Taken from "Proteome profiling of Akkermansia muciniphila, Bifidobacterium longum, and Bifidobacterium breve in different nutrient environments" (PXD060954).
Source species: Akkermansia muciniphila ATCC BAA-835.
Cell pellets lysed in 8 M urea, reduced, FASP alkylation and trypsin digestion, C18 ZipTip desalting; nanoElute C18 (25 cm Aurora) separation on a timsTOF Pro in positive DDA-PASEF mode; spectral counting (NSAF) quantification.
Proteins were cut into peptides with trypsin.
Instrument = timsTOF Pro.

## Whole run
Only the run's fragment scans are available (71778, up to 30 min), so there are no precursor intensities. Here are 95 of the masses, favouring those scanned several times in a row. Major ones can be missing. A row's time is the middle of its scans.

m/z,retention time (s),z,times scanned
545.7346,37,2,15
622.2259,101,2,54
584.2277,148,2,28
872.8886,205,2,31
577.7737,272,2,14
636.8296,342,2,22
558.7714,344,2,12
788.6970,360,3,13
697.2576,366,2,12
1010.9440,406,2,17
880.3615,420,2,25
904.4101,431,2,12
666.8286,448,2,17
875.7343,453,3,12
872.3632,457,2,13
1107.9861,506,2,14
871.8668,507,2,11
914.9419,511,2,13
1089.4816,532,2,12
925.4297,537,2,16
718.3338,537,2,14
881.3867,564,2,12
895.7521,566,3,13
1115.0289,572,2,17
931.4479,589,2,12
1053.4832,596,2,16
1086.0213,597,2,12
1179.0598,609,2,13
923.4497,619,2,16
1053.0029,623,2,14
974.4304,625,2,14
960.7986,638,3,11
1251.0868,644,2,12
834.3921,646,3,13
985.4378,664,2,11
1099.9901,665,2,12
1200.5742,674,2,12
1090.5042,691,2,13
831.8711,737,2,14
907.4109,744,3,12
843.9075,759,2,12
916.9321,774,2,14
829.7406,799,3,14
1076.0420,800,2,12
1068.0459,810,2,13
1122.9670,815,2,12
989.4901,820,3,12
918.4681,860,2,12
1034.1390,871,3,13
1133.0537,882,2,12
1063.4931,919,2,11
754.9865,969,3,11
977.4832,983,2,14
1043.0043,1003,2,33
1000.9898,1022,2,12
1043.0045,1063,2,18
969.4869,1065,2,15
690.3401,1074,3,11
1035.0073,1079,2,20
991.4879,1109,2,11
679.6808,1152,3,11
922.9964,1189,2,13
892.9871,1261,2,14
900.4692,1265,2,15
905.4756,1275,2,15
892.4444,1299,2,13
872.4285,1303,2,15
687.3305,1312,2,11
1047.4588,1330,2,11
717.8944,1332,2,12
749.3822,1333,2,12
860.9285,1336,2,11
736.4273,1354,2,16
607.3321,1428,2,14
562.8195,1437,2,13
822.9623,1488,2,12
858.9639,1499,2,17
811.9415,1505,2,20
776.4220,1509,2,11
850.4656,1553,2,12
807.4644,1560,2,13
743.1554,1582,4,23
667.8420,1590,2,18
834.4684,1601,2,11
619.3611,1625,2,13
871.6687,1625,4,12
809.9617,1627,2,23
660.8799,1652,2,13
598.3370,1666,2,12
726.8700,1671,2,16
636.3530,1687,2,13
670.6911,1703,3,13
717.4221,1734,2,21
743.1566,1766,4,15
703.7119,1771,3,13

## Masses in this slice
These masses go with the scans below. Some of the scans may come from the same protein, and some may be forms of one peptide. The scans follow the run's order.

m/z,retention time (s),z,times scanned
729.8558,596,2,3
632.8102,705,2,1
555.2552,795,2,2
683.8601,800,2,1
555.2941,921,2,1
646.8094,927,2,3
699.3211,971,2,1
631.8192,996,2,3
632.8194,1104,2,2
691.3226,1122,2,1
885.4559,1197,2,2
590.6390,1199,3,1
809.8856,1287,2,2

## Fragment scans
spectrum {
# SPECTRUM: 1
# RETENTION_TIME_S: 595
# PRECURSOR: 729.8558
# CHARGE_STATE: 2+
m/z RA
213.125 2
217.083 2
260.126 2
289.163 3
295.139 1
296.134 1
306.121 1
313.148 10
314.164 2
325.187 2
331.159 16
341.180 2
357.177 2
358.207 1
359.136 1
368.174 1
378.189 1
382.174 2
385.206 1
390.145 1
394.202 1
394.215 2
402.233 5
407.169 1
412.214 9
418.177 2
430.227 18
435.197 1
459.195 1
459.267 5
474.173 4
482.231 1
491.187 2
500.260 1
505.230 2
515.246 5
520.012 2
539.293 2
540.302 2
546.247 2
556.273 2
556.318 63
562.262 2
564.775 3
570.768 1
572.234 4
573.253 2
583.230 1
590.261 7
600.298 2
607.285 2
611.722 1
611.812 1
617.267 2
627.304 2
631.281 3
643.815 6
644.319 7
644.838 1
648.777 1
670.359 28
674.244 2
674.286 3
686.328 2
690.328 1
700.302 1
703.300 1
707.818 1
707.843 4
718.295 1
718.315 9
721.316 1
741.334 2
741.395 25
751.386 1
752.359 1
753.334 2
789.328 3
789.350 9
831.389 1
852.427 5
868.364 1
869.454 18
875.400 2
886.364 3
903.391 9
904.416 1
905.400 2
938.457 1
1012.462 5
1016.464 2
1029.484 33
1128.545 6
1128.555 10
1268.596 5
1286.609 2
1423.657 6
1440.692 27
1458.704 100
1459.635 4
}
Peptide call: TASAVC(cam)QANPGLNR (99%)
Annotated peaks:
y2 +NR 289.163
y4 +GL 459.267
y5 +P 556.318
y6 +N 670.359
y7 +A 741.395
y8 +Q 869.454
y9 +C(cam) 1029.484
y9(2+) 515.246
y10 +V 1128.555
y10(2+) 564.775
y11(2+) +A 600.298
y12 +S 1286.609
y12(2+) 643.815
b3 +TAS 260.126
b4 +A 331.159
b5 +V 430.227
b6 +C(cam) 590.261
b7 +Q 718.315
b8 +A 789.350
b9 +N 903.391
y5-NH3 539.293
y8-NH3 852.427
y9-NH3 1012.462
y10-NH3(2+) 556.273
y12-H2O 1268.596
b4-H2O 313.148
b5-H2O 412.214
b7-H2O 700.302
b9-NH3 886.364
a5 402.233
a6 562.262
a9 875.400
prec 1458.704
internal C(cam)QAN 474.173
y12(2+)+i 644.319

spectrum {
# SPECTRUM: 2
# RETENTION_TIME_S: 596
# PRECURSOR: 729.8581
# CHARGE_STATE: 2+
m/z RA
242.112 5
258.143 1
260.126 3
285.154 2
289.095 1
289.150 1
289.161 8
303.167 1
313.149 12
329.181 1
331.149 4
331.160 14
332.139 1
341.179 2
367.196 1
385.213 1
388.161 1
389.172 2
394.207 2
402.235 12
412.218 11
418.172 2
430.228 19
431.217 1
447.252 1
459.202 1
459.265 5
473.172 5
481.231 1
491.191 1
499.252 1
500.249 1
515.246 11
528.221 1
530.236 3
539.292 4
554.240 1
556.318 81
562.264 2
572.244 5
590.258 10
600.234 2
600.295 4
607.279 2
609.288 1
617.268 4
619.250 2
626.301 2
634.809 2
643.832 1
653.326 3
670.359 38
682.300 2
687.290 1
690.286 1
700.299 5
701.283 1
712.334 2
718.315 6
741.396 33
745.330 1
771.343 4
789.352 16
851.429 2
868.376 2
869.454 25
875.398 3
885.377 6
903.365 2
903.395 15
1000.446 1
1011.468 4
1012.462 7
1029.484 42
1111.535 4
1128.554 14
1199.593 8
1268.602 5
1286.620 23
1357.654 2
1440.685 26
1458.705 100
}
The same precursor as scan 1 and at about the same time. Recurring here: that scan's y6, y7, y8, y9, y9(2+), y10, y11(2+) and y12.
Peptide call: TASAVC(cam)QANPGLNR (99%)
Annotated peaks:
y2 +NR 289.161
y4 +GL 459.265
y5 +P 556.318
y6 +N 670.359
y7 +A 741.396
y8 +Q 869.454
y9 +C(cam) 1029.484
y9(2+) 515.246
y10 +V 1128.554
y11 +A 1199.593
y11(2+) 600.295
y12 +S 1286.620
y13 +A 1357.654
b3 +TAS 260.126
b4 +A 331.160
b5 +V 430.228
b6 +C(cam) 590.258
b7 +Q 718.315
b8 +A 789.352
b9 +N 903.395
b10 +P 1000.446
y5-NH3 539.292
y9-NH3 1012.462
y10-NH3 1111.535
y12-H2O 1268.602
y12-H2O(2+) 634.809
b3-H2O 242.112
b4-H2O 313.149
b5-H2O 412.218
b6-H2O 572.244
b7-H2O 700.299
b7-NH3 701.283
b8-H2O 771.343
b9-H2O 885.377
a4 303.167
a5 402.235
a6 562.264
a9 875.398
prec 1458.705
internal SAV 258.143
internal GLN 285.154
internal C(cam)Q 289.095
internal ASAV 329.181
internal VC(cam)Q 388.161
internal SAVC(cam) 418.172
internal AVC(cam)Q 459.202

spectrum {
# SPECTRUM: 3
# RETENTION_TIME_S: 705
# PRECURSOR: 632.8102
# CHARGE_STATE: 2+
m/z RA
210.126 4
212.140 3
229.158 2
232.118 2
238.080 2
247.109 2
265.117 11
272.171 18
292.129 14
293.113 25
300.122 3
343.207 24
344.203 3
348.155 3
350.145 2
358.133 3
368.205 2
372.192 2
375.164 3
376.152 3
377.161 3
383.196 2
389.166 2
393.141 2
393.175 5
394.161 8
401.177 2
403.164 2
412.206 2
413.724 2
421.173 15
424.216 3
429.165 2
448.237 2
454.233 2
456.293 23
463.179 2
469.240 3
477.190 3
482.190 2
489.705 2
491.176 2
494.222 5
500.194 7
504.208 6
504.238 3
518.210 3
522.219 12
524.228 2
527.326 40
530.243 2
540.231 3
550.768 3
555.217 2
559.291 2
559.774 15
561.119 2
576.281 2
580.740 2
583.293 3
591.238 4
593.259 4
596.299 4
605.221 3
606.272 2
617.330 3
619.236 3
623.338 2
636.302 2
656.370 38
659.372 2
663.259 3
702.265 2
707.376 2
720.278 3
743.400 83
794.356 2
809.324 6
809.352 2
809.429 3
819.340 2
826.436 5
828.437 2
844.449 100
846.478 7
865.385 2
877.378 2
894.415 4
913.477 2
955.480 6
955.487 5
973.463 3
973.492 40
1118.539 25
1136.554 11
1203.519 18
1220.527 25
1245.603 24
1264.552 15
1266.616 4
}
Peptide call: GAYETSEALAPR (99%)
Annotated peaks:
y2 +PR 272.171
y3 +A 343.207
y4 +L 456.293
y5 +A 527.326
y6 +E 656.370
y7 +S 743.400
y8 +T 844.449
y9 +E 973.492
y10 +Y 1136.554
b3 +GAY 292.129
b4 +E 421.173
b5 +T 522.219
b8 +SEA 809.324
y8-H2O 826.436
y8-H2O(2+) 413.724
y9-H2O 955.487
y10-H2O 1118.539
y10-H2O(2+) 559.774
b4-H2O 403.164
b5-H2O 504.208
b6-H2O 591.238
b7-H2O 720.278
a4 393.175
a5 494.222
internal YE-CO 265.117
internal YE 293.113
internal YET-H2O 376.152
internal TSEA 389.166
internal YET 394.161

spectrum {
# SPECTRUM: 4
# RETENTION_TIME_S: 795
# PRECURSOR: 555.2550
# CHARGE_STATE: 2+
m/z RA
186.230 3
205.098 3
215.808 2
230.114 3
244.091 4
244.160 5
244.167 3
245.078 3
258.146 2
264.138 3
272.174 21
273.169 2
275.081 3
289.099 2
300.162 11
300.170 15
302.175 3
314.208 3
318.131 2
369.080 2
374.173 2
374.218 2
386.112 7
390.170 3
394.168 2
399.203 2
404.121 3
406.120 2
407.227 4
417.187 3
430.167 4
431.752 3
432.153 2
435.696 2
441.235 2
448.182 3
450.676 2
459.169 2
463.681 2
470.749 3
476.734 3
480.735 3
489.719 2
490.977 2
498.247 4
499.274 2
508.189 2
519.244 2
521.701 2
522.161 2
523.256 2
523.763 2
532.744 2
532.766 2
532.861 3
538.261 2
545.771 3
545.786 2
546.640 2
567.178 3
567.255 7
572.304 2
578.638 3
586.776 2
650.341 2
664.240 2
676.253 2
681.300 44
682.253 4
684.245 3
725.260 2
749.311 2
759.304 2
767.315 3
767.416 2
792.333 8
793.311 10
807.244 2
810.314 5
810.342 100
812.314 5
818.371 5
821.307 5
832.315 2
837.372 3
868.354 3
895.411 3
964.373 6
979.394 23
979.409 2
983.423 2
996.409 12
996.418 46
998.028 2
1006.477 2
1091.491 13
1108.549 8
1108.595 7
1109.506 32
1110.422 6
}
Peptide call: LWENC(cam)YPK (99%)
Annotated peaks:
y2 +PK 244.167
y3 +Y 407.227
y4 +C(cam) 567.255
y5 +N 681.300
y6 +E 810.342
y7 +W 996.418
b2 +LW 300.170
y6-H2O 792.333
y6-NH3 793.311
y7-NH3 979.394
a2 272.174
prec 1109.506
internal EN 244.091
internal NC(cam) 275.081
internal ENC(cam)-H2O 386.112
internal ENC(cam) 404.121
internal WEN 430.167

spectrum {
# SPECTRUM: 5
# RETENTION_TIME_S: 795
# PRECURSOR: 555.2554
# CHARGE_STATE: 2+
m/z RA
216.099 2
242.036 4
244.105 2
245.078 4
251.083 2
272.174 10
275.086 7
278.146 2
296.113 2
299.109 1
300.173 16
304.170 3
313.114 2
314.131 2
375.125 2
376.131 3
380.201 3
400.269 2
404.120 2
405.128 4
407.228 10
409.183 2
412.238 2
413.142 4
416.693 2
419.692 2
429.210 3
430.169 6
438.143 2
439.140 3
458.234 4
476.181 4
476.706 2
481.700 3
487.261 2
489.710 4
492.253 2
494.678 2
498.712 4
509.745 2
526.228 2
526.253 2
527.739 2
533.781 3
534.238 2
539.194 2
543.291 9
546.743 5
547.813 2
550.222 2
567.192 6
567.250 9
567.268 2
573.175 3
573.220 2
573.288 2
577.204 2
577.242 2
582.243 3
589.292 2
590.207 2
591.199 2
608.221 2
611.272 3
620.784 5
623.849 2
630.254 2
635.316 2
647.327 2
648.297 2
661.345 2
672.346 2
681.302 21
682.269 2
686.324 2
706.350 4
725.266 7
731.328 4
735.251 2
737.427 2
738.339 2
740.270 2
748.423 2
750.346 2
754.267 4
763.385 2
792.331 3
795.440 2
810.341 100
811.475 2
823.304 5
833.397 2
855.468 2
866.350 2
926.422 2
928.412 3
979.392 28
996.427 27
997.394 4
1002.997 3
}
The same precursor as scan 4 and at about the same time. Shared peaks include that scan's b2, y3, y4, y5, y6 and y7.
Peptide call: LWENC(cam)YPK (99%)
Annotated peaks:
y3 +YPK 407.228
y4 +C(cam) 567.268
y5 +N 681.302
y6 +E 810.341
y7 +W 996.427
y7(2+) 498.712
b2 +LW 300.173
b3 +E 429.210
b6 +NC(cam)Y 866.350
y4-NH3 550.222
y6-H2O 792.331
y7-NH3 979.392
y7-H2O(2+) 489.710
b4-NH3 526.228
a2 272.174
prec-NH3(2+) 546.743
internal ENC(cam) 404.120
internal WEN 430.169
internal NC(cam)Y 438.143
internal WENC(cam) 590.207

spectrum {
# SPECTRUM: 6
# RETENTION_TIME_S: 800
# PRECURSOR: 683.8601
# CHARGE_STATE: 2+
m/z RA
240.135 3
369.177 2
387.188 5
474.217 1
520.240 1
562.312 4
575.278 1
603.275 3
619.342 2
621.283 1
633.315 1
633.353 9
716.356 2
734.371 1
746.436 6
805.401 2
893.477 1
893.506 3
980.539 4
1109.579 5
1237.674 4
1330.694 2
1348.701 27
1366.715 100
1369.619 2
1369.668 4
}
Peptide call: EKESFLAGSGTLK (99%)
Annotated peaks:
y6 562.312
y7 +A 633.353
y8 +L 746.436
y9 +F 893.506
y10 +S 980.539
y11 +E 1109.579
y12 +K 1237.674
y12(2+) 619.342
b3 +EKE 387.188
b4 +S 474.217
b5 +F 621.283
b6 +L 734.371
b7 +A 805.401
b2-H2O 240.135
b3-H2O 369.177
b5-H2O 603.275
b6-H2O 716.356
prec 1366.715

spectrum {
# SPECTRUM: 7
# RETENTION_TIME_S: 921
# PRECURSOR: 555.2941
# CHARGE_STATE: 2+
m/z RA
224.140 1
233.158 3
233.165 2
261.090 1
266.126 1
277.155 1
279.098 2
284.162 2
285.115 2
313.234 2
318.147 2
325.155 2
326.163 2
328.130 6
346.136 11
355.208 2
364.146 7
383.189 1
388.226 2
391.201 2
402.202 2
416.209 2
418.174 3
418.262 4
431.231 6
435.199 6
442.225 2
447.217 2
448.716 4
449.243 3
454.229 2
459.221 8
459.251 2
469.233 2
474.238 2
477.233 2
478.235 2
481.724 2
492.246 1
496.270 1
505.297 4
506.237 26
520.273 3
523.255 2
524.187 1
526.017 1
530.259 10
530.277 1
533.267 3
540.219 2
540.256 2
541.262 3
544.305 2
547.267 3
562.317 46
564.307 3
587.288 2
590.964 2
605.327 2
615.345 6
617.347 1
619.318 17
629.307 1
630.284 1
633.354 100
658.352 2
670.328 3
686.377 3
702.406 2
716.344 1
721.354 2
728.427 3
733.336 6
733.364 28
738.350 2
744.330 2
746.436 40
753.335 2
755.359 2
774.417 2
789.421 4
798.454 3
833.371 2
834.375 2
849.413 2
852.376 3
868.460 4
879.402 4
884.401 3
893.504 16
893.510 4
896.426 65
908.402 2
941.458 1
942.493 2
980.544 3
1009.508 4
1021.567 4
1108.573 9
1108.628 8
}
Compared with scan 6, this peptide measures about 257.13 Da lighter. Shared peaks include that scan's y6, y7, y8, y9 and y10. Shifted by that mass: that scan's b5 to 364.146 (b3 here), b6 to 477.233 (b4 here).
Peptide call: ESFLAGSGTLK (99%)
Annotated peaks:
y4 418.262
y5 +S 505.297
y6 +G 562.317
y7 +A 633.354
y8 +L 746.436
y9 +F 893.510
y10 +S 980.544
b3 +ESF 364.146
b4 +L 477.233
y6-H2O 544.305
y7-H2O 615.345
y8-H2O 728.427
b3-H2O 346.136
b4-H2O 459.221
b5-H2O 530.259
b6-H2O 587.288
Likely interfering peptide: TIYNIAMER, 2+, precursor 555.78. Ions: y3 435.199, b4 492.246, y4 506.237, b5 605.327, y5 619.318, y6 733.364, y7 896.426, y8 1009.508

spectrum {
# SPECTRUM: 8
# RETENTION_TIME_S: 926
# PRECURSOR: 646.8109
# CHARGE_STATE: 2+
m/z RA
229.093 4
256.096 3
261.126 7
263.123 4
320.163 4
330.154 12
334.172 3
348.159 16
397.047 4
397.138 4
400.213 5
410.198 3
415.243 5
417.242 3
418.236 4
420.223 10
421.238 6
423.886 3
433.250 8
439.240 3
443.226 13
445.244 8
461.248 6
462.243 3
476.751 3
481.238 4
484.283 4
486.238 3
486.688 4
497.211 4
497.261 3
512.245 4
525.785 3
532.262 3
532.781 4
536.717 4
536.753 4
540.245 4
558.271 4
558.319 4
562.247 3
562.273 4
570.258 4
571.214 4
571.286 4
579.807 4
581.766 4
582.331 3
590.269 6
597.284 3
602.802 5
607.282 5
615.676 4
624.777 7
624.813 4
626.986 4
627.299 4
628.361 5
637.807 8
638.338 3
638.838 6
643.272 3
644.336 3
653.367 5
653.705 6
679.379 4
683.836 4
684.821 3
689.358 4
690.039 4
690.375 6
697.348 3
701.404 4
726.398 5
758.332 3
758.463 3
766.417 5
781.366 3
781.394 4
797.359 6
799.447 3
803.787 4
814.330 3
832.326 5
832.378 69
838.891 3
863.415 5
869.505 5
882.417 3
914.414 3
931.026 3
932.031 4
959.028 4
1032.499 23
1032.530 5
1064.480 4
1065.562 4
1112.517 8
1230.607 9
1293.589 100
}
Peptide call: IM(ox)SLPEADSWK (99%)
Annotated peaks:
y3 +SWK 420.223
y7 832.378
y9 +SL 1032.499
y10(2+) +M(ox) 590.269
b2 +IM(ox) 261.126
b3 +S 348.159
b4 +L 461.248
y10-CH4SO(2+) 558.271
b4-H2O 443.226
a3 320.163
a4 433.250
prec-H2O(2+) 637.807

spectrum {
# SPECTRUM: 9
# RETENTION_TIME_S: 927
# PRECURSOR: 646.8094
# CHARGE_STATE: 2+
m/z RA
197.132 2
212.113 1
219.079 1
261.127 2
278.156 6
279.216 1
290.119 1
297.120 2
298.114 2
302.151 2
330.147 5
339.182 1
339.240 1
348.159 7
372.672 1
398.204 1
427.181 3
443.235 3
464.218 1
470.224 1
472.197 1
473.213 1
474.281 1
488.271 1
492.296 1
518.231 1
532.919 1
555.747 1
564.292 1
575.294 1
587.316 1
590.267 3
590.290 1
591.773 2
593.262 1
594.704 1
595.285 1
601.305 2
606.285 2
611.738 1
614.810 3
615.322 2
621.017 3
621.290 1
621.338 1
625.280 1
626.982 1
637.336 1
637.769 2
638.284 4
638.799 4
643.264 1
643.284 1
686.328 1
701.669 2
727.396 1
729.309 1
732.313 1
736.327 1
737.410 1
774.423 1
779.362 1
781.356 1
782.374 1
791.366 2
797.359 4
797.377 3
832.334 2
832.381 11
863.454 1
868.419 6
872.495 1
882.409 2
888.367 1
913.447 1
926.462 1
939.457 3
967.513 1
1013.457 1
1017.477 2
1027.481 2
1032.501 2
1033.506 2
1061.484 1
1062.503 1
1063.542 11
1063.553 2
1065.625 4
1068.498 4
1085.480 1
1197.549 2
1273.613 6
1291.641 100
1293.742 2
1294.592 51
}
Same precursor as scan 8 and at about the same time. The peaks in common include that scan's b2, b3, y7, y9 and y10(2+).
Peptide call: IM(ox)SLPEADSWK (90%)
Annotated peaks:
y5 606.285
y7 +PE 832.381
y9 +SL 1032.501
y10(2+) +M(ox) 590.267
b2 +IM(ox) 261.127
b3 +S 348.159
y4-NH3 518.231
b3-H2O 330.147
b4-H2O 443.235
prec-CH4SO(2+) 614.810
y9+i 1033.506

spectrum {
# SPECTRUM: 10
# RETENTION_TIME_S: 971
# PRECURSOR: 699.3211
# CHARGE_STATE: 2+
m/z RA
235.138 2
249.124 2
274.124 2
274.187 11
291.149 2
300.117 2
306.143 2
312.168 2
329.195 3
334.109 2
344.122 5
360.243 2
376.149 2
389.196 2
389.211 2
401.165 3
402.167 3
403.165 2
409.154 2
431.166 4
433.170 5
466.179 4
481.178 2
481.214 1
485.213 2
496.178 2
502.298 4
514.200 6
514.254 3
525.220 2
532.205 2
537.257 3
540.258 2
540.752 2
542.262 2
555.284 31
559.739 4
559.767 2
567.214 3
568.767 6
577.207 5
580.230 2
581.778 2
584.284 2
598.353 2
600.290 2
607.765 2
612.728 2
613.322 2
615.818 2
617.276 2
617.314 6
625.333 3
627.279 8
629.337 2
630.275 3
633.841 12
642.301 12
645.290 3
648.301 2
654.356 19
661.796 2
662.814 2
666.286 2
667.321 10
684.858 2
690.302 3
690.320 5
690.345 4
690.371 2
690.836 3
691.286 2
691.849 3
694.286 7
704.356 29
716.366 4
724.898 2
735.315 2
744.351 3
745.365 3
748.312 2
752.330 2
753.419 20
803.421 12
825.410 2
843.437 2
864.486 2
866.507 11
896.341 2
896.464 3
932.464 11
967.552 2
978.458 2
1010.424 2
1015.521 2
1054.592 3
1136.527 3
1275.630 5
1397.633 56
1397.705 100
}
Peptide call: GGFGM(ox)EVSDLDVR (99%)
Annotated peaks:
y2 +VR 274.187
y3 +D 389.211
y4 +L 502.298
y5 +D 617.314
y6 +S 704.356
y7 +V 803.421
y8 +E 932.464
y9(2+) +M(ox) 540.258
y10 +G 1136.527
y10(2+) 568.767
y11(2+) +F 642.301
b5 466.179
b7 +EV 694.286
b9 +SD 896.341
y5-NH3 600.290
y10-H2O(2+) 559.767
y12-H2O(2+) 661.796
b6-H2O 577.207
prec-CH4SO(2+) 667.321
prec-H2O(2+) 690.320
prec 1397.633
internal GM(ox)E 334.109
internal GFGM(ox) 409.154
internal FGM(ox)E 481.178
Likely interfering peptide: MPDSTIVVPEPGR, 2+, precursor 699.35. Ions: y3 329.195, b5 532.205, y5 555.284, b6 645.290, y6 654.356, y8 866.507, y9 967.552, y10 1054.592

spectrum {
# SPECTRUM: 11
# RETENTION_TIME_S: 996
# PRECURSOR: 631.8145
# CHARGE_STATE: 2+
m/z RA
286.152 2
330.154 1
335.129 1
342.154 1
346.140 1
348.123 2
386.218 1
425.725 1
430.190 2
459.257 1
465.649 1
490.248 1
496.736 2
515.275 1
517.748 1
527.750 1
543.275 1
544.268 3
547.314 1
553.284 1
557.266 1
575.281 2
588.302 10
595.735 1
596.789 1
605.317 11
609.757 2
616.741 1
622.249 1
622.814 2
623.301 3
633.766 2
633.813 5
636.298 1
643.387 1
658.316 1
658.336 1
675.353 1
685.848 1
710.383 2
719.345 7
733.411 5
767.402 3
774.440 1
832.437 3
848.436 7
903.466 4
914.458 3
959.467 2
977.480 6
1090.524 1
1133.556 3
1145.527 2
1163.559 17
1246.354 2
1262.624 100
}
Peptide call: VWEDKPWFR (90%)
Annotated peaks:
y4 605.317
y5 +K 733.411
y6 +D 848.436
y7 +E 977.480
y8 +W 1163.559
b2 +VW 286.152
b5 +EDK 658.316
y7-H2O 959.467
prec-H2O(2+) 622.814
prec-NH3(2+) 623.301
prec 1262.624
Likely interfering peptide: TAGEALMNELGR, 2+, precursor 631.31. Ions: b5 430.190, b6 543.275, y6 719.345, y8 903.466

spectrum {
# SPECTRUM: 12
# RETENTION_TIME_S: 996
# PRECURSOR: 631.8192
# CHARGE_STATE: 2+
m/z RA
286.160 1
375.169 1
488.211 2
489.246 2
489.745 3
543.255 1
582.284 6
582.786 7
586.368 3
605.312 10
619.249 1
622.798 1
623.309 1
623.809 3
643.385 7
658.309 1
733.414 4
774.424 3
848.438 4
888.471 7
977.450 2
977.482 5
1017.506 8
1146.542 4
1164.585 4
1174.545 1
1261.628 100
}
The same precursor as scan 11 and at about the same time. Recurring here: that scan's b2, b5, y4, y5, y6 and y7.
Peptide call: VWEDKPWFR (99%)
Annotated peaks:
y4 605.312
y5 +K 733.414
y6 +D 848.438
y7 +E 977.482
y7(2+) 489.246
y8(2+) +W 582.284
b2 +VW 286.160
b5 +EDK 658.309
y8-NH3 1146.542
prec-NH3(2+) 623.309
y7(2+)+i 489.745
y8(2+)+i 582.786

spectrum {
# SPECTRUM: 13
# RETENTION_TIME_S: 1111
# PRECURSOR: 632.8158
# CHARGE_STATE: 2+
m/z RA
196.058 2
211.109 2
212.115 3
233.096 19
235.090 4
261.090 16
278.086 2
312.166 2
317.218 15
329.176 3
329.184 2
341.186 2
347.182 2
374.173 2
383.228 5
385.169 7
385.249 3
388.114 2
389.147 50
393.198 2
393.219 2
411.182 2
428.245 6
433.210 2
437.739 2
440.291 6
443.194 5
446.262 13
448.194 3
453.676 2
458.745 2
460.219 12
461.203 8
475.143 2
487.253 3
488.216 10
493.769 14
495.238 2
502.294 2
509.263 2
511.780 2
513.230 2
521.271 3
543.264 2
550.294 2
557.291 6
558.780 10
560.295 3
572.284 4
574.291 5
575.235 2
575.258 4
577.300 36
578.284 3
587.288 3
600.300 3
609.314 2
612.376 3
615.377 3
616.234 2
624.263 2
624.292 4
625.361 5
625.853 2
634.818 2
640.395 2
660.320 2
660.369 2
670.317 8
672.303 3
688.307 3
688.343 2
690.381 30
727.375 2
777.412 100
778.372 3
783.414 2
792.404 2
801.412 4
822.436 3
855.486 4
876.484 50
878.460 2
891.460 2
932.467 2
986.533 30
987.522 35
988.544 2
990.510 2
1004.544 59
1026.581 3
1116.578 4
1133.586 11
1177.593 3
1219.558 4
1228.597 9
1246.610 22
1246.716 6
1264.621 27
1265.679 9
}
Peptide call: MEQVSLMELGK (99%)
Annotated peaks:
y3 +LGK 317.218
y4 +E 446.262
y5 +M 577.300
y6 +L 690.381
y7 +S 777.412
y8 +V 876.484
y9 +Q 1004.544
y10 +E 1133.586
b2 +ME 261.090
b3 +Q 389.147
b4 +V 488.216
y4-H2O 428.245
y9-H2O 986.533
y9-NH3 987.522
y9-H2O(2+) 493.769
y10-NH3(2+) 558.780
b6-H2O 670.317
a2 233.096
a4 460.219
prec 1264.621
internal LME 374.173
internal SLME 461.203

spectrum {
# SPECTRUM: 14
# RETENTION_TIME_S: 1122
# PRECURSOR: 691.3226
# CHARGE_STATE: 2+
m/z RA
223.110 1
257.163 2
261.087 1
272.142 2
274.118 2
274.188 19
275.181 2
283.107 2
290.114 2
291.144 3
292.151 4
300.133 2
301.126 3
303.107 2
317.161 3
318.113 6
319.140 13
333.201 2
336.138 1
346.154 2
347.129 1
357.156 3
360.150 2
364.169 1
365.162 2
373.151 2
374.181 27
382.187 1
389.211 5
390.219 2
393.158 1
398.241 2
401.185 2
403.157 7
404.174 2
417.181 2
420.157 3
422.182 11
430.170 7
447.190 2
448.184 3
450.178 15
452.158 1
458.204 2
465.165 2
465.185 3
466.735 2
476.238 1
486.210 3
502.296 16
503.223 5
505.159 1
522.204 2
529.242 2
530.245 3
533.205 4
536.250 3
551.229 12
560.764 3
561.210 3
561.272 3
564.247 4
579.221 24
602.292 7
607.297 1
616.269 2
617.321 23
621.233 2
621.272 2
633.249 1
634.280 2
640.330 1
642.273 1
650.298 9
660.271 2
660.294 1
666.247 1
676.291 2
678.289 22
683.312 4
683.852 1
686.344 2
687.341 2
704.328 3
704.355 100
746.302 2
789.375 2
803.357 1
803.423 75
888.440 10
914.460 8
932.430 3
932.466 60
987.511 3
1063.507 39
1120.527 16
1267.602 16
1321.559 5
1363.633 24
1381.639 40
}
Against scan 10, this peptide measures about 16.00 Da lighter. Shared peaks include scan 10's y2, y3, y4, y5, y6, y7 and y8. Moved by the same mass, divided by the ion's charge: scan 10's b5 to 450.178, b7 to 678.289, y10 to 1120.527, y10(2+) to 560.764.
Peptide call: GGFGMEVSDLDVR (99%)
Annotated peaks:
y2 +VR 274.188
y3 +D 389.211
y4 +L 502.296
y5 +D 617.321
y6 +S 704.355
y7 +V 803.423
y8 +E 932.466
y8(2+) 466.735
y9 +M 1063.507
y10 +G 1120.527
y10(2+) 560.764
y11 +F 1267.602
b4 319.140
b5 +M 450.178
b6 +E 579.221
b7 +V 678.289
y2-NH3 257.163
y6-H2O 686.344
y8-H2O 914.460
b4-H2O 301.126
b6-H2O 561.210
b7-H2O 660.271
a4 291.144
a5 422.182
a6 551.229
a7 650.298
prec 1381.639
internal ME 261.087
internal GME 318.113
internal FGM 336.138
internal GFGM 393.158
internal GMEV 417.181
internal MEVS 447.190

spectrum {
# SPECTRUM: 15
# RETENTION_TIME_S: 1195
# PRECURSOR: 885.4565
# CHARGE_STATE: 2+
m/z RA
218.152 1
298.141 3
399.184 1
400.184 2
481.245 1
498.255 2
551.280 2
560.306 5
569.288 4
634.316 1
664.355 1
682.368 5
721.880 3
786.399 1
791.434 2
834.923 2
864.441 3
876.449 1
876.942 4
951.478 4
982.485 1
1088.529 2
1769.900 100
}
Peptide call: TPEAVALHYIDNLDAK (99%)
Annotated peaks:
y2 +AK 218.152
y5 +NLD 560.306
y8 +YID 951.478
y9 +H 1088.529
y13(2+) 721.880
y14(2+) +E 786.399
y15(2+) +P 834.923
b4 399.184
b5 +V 498.255
b6 +A 569.288
b7 +L 682.368
b9 +HY 982.485
b6-H2O 551.280
b7-H2O 664.355
prec-H2O(2+) 876.449
prec-NH3(2+) 876.942
prec 1769.900

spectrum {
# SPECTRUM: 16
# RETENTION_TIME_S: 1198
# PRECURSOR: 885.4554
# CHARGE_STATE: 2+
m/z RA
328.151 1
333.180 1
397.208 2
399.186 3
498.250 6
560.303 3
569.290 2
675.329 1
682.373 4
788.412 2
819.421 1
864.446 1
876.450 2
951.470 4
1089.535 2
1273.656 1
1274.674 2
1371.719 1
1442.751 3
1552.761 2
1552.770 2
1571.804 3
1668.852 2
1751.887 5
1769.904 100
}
The same precursor as scan 15 and at about the same time. Shared peaks include that scan's b4, b5, b6, b7, y5 and y8.
Peptide call: TPEAVALHYIDNLDAK (99%)
Annotated peaks:
y3 +DAK 333.180
y5 +NL 560.303
y6 +D 675.329
y7 +I 788.412
y8 +Y 951.470
y12 1371.719
y13 +A 1442.751
y14 +E 1571.804
y15 +P 1668.852
b3 +TPE 328.151
b4 +A 399.186
b5 +V 498.250
b6 +A 569.290
b7 +L 682.373
b8 +H 819.421
b14 1552.761
prec-H2O(2+) 876.450
prec 1769.904
internal PEAV 397.208

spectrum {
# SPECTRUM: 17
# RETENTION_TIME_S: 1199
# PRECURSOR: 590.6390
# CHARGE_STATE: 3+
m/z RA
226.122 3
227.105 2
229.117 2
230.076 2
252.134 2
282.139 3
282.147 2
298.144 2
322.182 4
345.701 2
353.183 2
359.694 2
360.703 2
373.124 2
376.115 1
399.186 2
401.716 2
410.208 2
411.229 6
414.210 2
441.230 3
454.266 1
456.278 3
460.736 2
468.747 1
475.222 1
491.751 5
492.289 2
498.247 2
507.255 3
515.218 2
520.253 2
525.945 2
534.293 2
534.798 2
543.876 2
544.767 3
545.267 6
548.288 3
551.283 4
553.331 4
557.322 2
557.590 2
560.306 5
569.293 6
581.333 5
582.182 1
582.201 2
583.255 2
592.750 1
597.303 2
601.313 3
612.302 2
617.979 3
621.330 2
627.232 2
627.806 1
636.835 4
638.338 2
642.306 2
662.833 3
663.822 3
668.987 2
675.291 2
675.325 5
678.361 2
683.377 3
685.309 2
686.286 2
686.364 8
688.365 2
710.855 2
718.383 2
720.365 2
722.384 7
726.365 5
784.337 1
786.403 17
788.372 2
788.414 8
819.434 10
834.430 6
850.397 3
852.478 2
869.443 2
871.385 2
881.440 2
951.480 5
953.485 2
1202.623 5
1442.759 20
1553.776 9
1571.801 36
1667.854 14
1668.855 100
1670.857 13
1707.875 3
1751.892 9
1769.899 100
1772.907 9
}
The same neutral mass as scan 16, in a different charge state and at about the same time. Shared peaks include that scan's b8, y5, y6, y7, y8, y13, y14 and y15.
Peptide call: TPEAVALHYIDNLDAK (99%)
Annotated peaks:
y5 560.306
y6 +D 675.325
y7 +I 788.414
y8 +Y 951.480
y9(2+) +H 544.767
y10(2+) +L 601.313
y11(2+) +A 636.835
y12(2+) +V 686.364
y13 +A 1442.759
y14 +E 1571.801
y14(2+) 786.403
y15 +P 1668.855
b4 399.186
b5 +V 498.247
b6 +A 569.293
b8 +LH 819.434
b9(2+) +Y 491.751
b10(2+) +I 548.288
b12(2+) +DN 662.833
y14-H2O 1553.776
b6-H2O 551.283
b13-NH3(2+) 710.855
prec 1769.899
internal ID 229.117
internal DN 230.076
internal LHY 414.210

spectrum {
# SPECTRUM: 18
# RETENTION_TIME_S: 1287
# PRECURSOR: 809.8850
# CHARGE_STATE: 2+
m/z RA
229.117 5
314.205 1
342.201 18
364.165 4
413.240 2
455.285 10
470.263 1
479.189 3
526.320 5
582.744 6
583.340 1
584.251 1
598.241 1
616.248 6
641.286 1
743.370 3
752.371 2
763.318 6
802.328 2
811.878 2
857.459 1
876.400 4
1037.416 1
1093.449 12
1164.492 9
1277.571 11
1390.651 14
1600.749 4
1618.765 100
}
Peptide call: DLLLAGC(cam)LFHDC(cam)GK (99%)
Annotated peaks:
y3 +C(cam)GK 364.165
y4 +D 479.189
y5 +H 616.248
y6 +F 763.318
y7 +L 876.400
y9 +GC(cam) 1093.449
y10 +A 1164.492
y10(2+) 582.744
y11 +L 1277.571
y12 +L 1390.651
y13(2+) +L 752.371
b2 +DL 229.117
b3 +L 342.201
b4 +L 455.285
b5 +A 526.320
b6 +G 583.340
b7 +C(cam) 743.370
y5-H2O 598.241
a3 314.205
prec 1618.765

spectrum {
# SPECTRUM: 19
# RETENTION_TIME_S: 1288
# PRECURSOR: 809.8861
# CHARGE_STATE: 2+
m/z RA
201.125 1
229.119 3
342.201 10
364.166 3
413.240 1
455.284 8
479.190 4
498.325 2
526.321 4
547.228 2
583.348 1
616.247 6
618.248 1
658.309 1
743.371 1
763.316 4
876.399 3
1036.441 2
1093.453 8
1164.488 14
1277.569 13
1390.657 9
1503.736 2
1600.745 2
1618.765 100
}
The same precursor as scan 18 and at about the same time. Recurring here: scan 18's y4, y5, y6, y7, y9, y10, y11 and y12.
Peptide call: DLLLAGC(cam)LFHDC(cam)GK (99%)
Annotated peaks:
y3 +C(cam)GK 364.166
y4 +D 479.190
y5 +H 616.247
y6 +F 763.316
y7 +L 876.399
y9 +GC(cam) 1093.453
y9(2+) 547.228
y10 +A 1164.488
y11 +L 1277.569
y12 +L 1390.657
y13 +L 1503.736
b2 +DL 229.119
b3 +L 342.201
b4 +L 455.284
b5 +A 526.321
b6 +G 583.348
b7 +C(cam) 743.371
a2 201.125
a5 498.325
prec 1618.765

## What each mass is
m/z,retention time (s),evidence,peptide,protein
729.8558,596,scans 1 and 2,TASAVC(cam)QANPGLNR,Metal dependent phosphohydrolase (B2UQE5)
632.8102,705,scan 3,GAYETSEALAPR,Metal dependent phosphohydrolase (B2UQE5)
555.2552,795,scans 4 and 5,LWENC(cam)YPK,Metal dependent phosphohydrolase (B2UQE5)
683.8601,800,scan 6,EKESFLAGSGTLK,Metal dependent phosphohydrolase (B2UQE5)
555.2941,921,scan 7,ESFLAGSGTLK,Metal dependent phosphohydrolase (B2UQE5)
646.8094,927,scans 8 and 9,IM(ox)SLPEADSWK,Metal dependent phosphohydrolase (B2UQE5)
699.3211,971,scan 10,GGFGM(ox)EVSDLDVR,Metal dependent phosphohydrolase (B2UQE5)
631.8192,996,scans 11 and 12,VWEDKPWFR,Metal dependent phosphohydrolase (B2UQE5)
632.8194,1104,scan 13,MEQVSLMELGK,Metal dependent phosphohydrolase (B2UQE5)
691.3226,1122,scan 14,GGFGMEVSDLDVR,Metal dependent phosphohydrolase (B2UQE5)
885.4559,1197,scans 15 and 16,TPEAVALHYIDNLDAK,Metal dependent phosphohydrolase (B2UQE5)
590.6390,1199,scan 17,TPEAVALHYIDNLDAK,Metal dependent phosphohydrolase (B2UQE5)
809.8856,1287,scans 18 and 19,DLLLAGC(cam)LFHDC(cam)GK,Metal dependent phosphohydrolase (B2UQE5)

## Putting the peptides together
- Scans 1, 2, 3, 4, 5, 6, 7, 8, 9, 10, 11, 12, 13, 14, 15, 16, 17, 18 and 19: 11 peptides of Metal dependent phosphohydrolase (Amuc_0847, B2UQE5). These scans cover residues 4-14, 59-67, 87-99, 105-117, 181-216, 247-257, 291-306 and 312-323 of its 354 residues.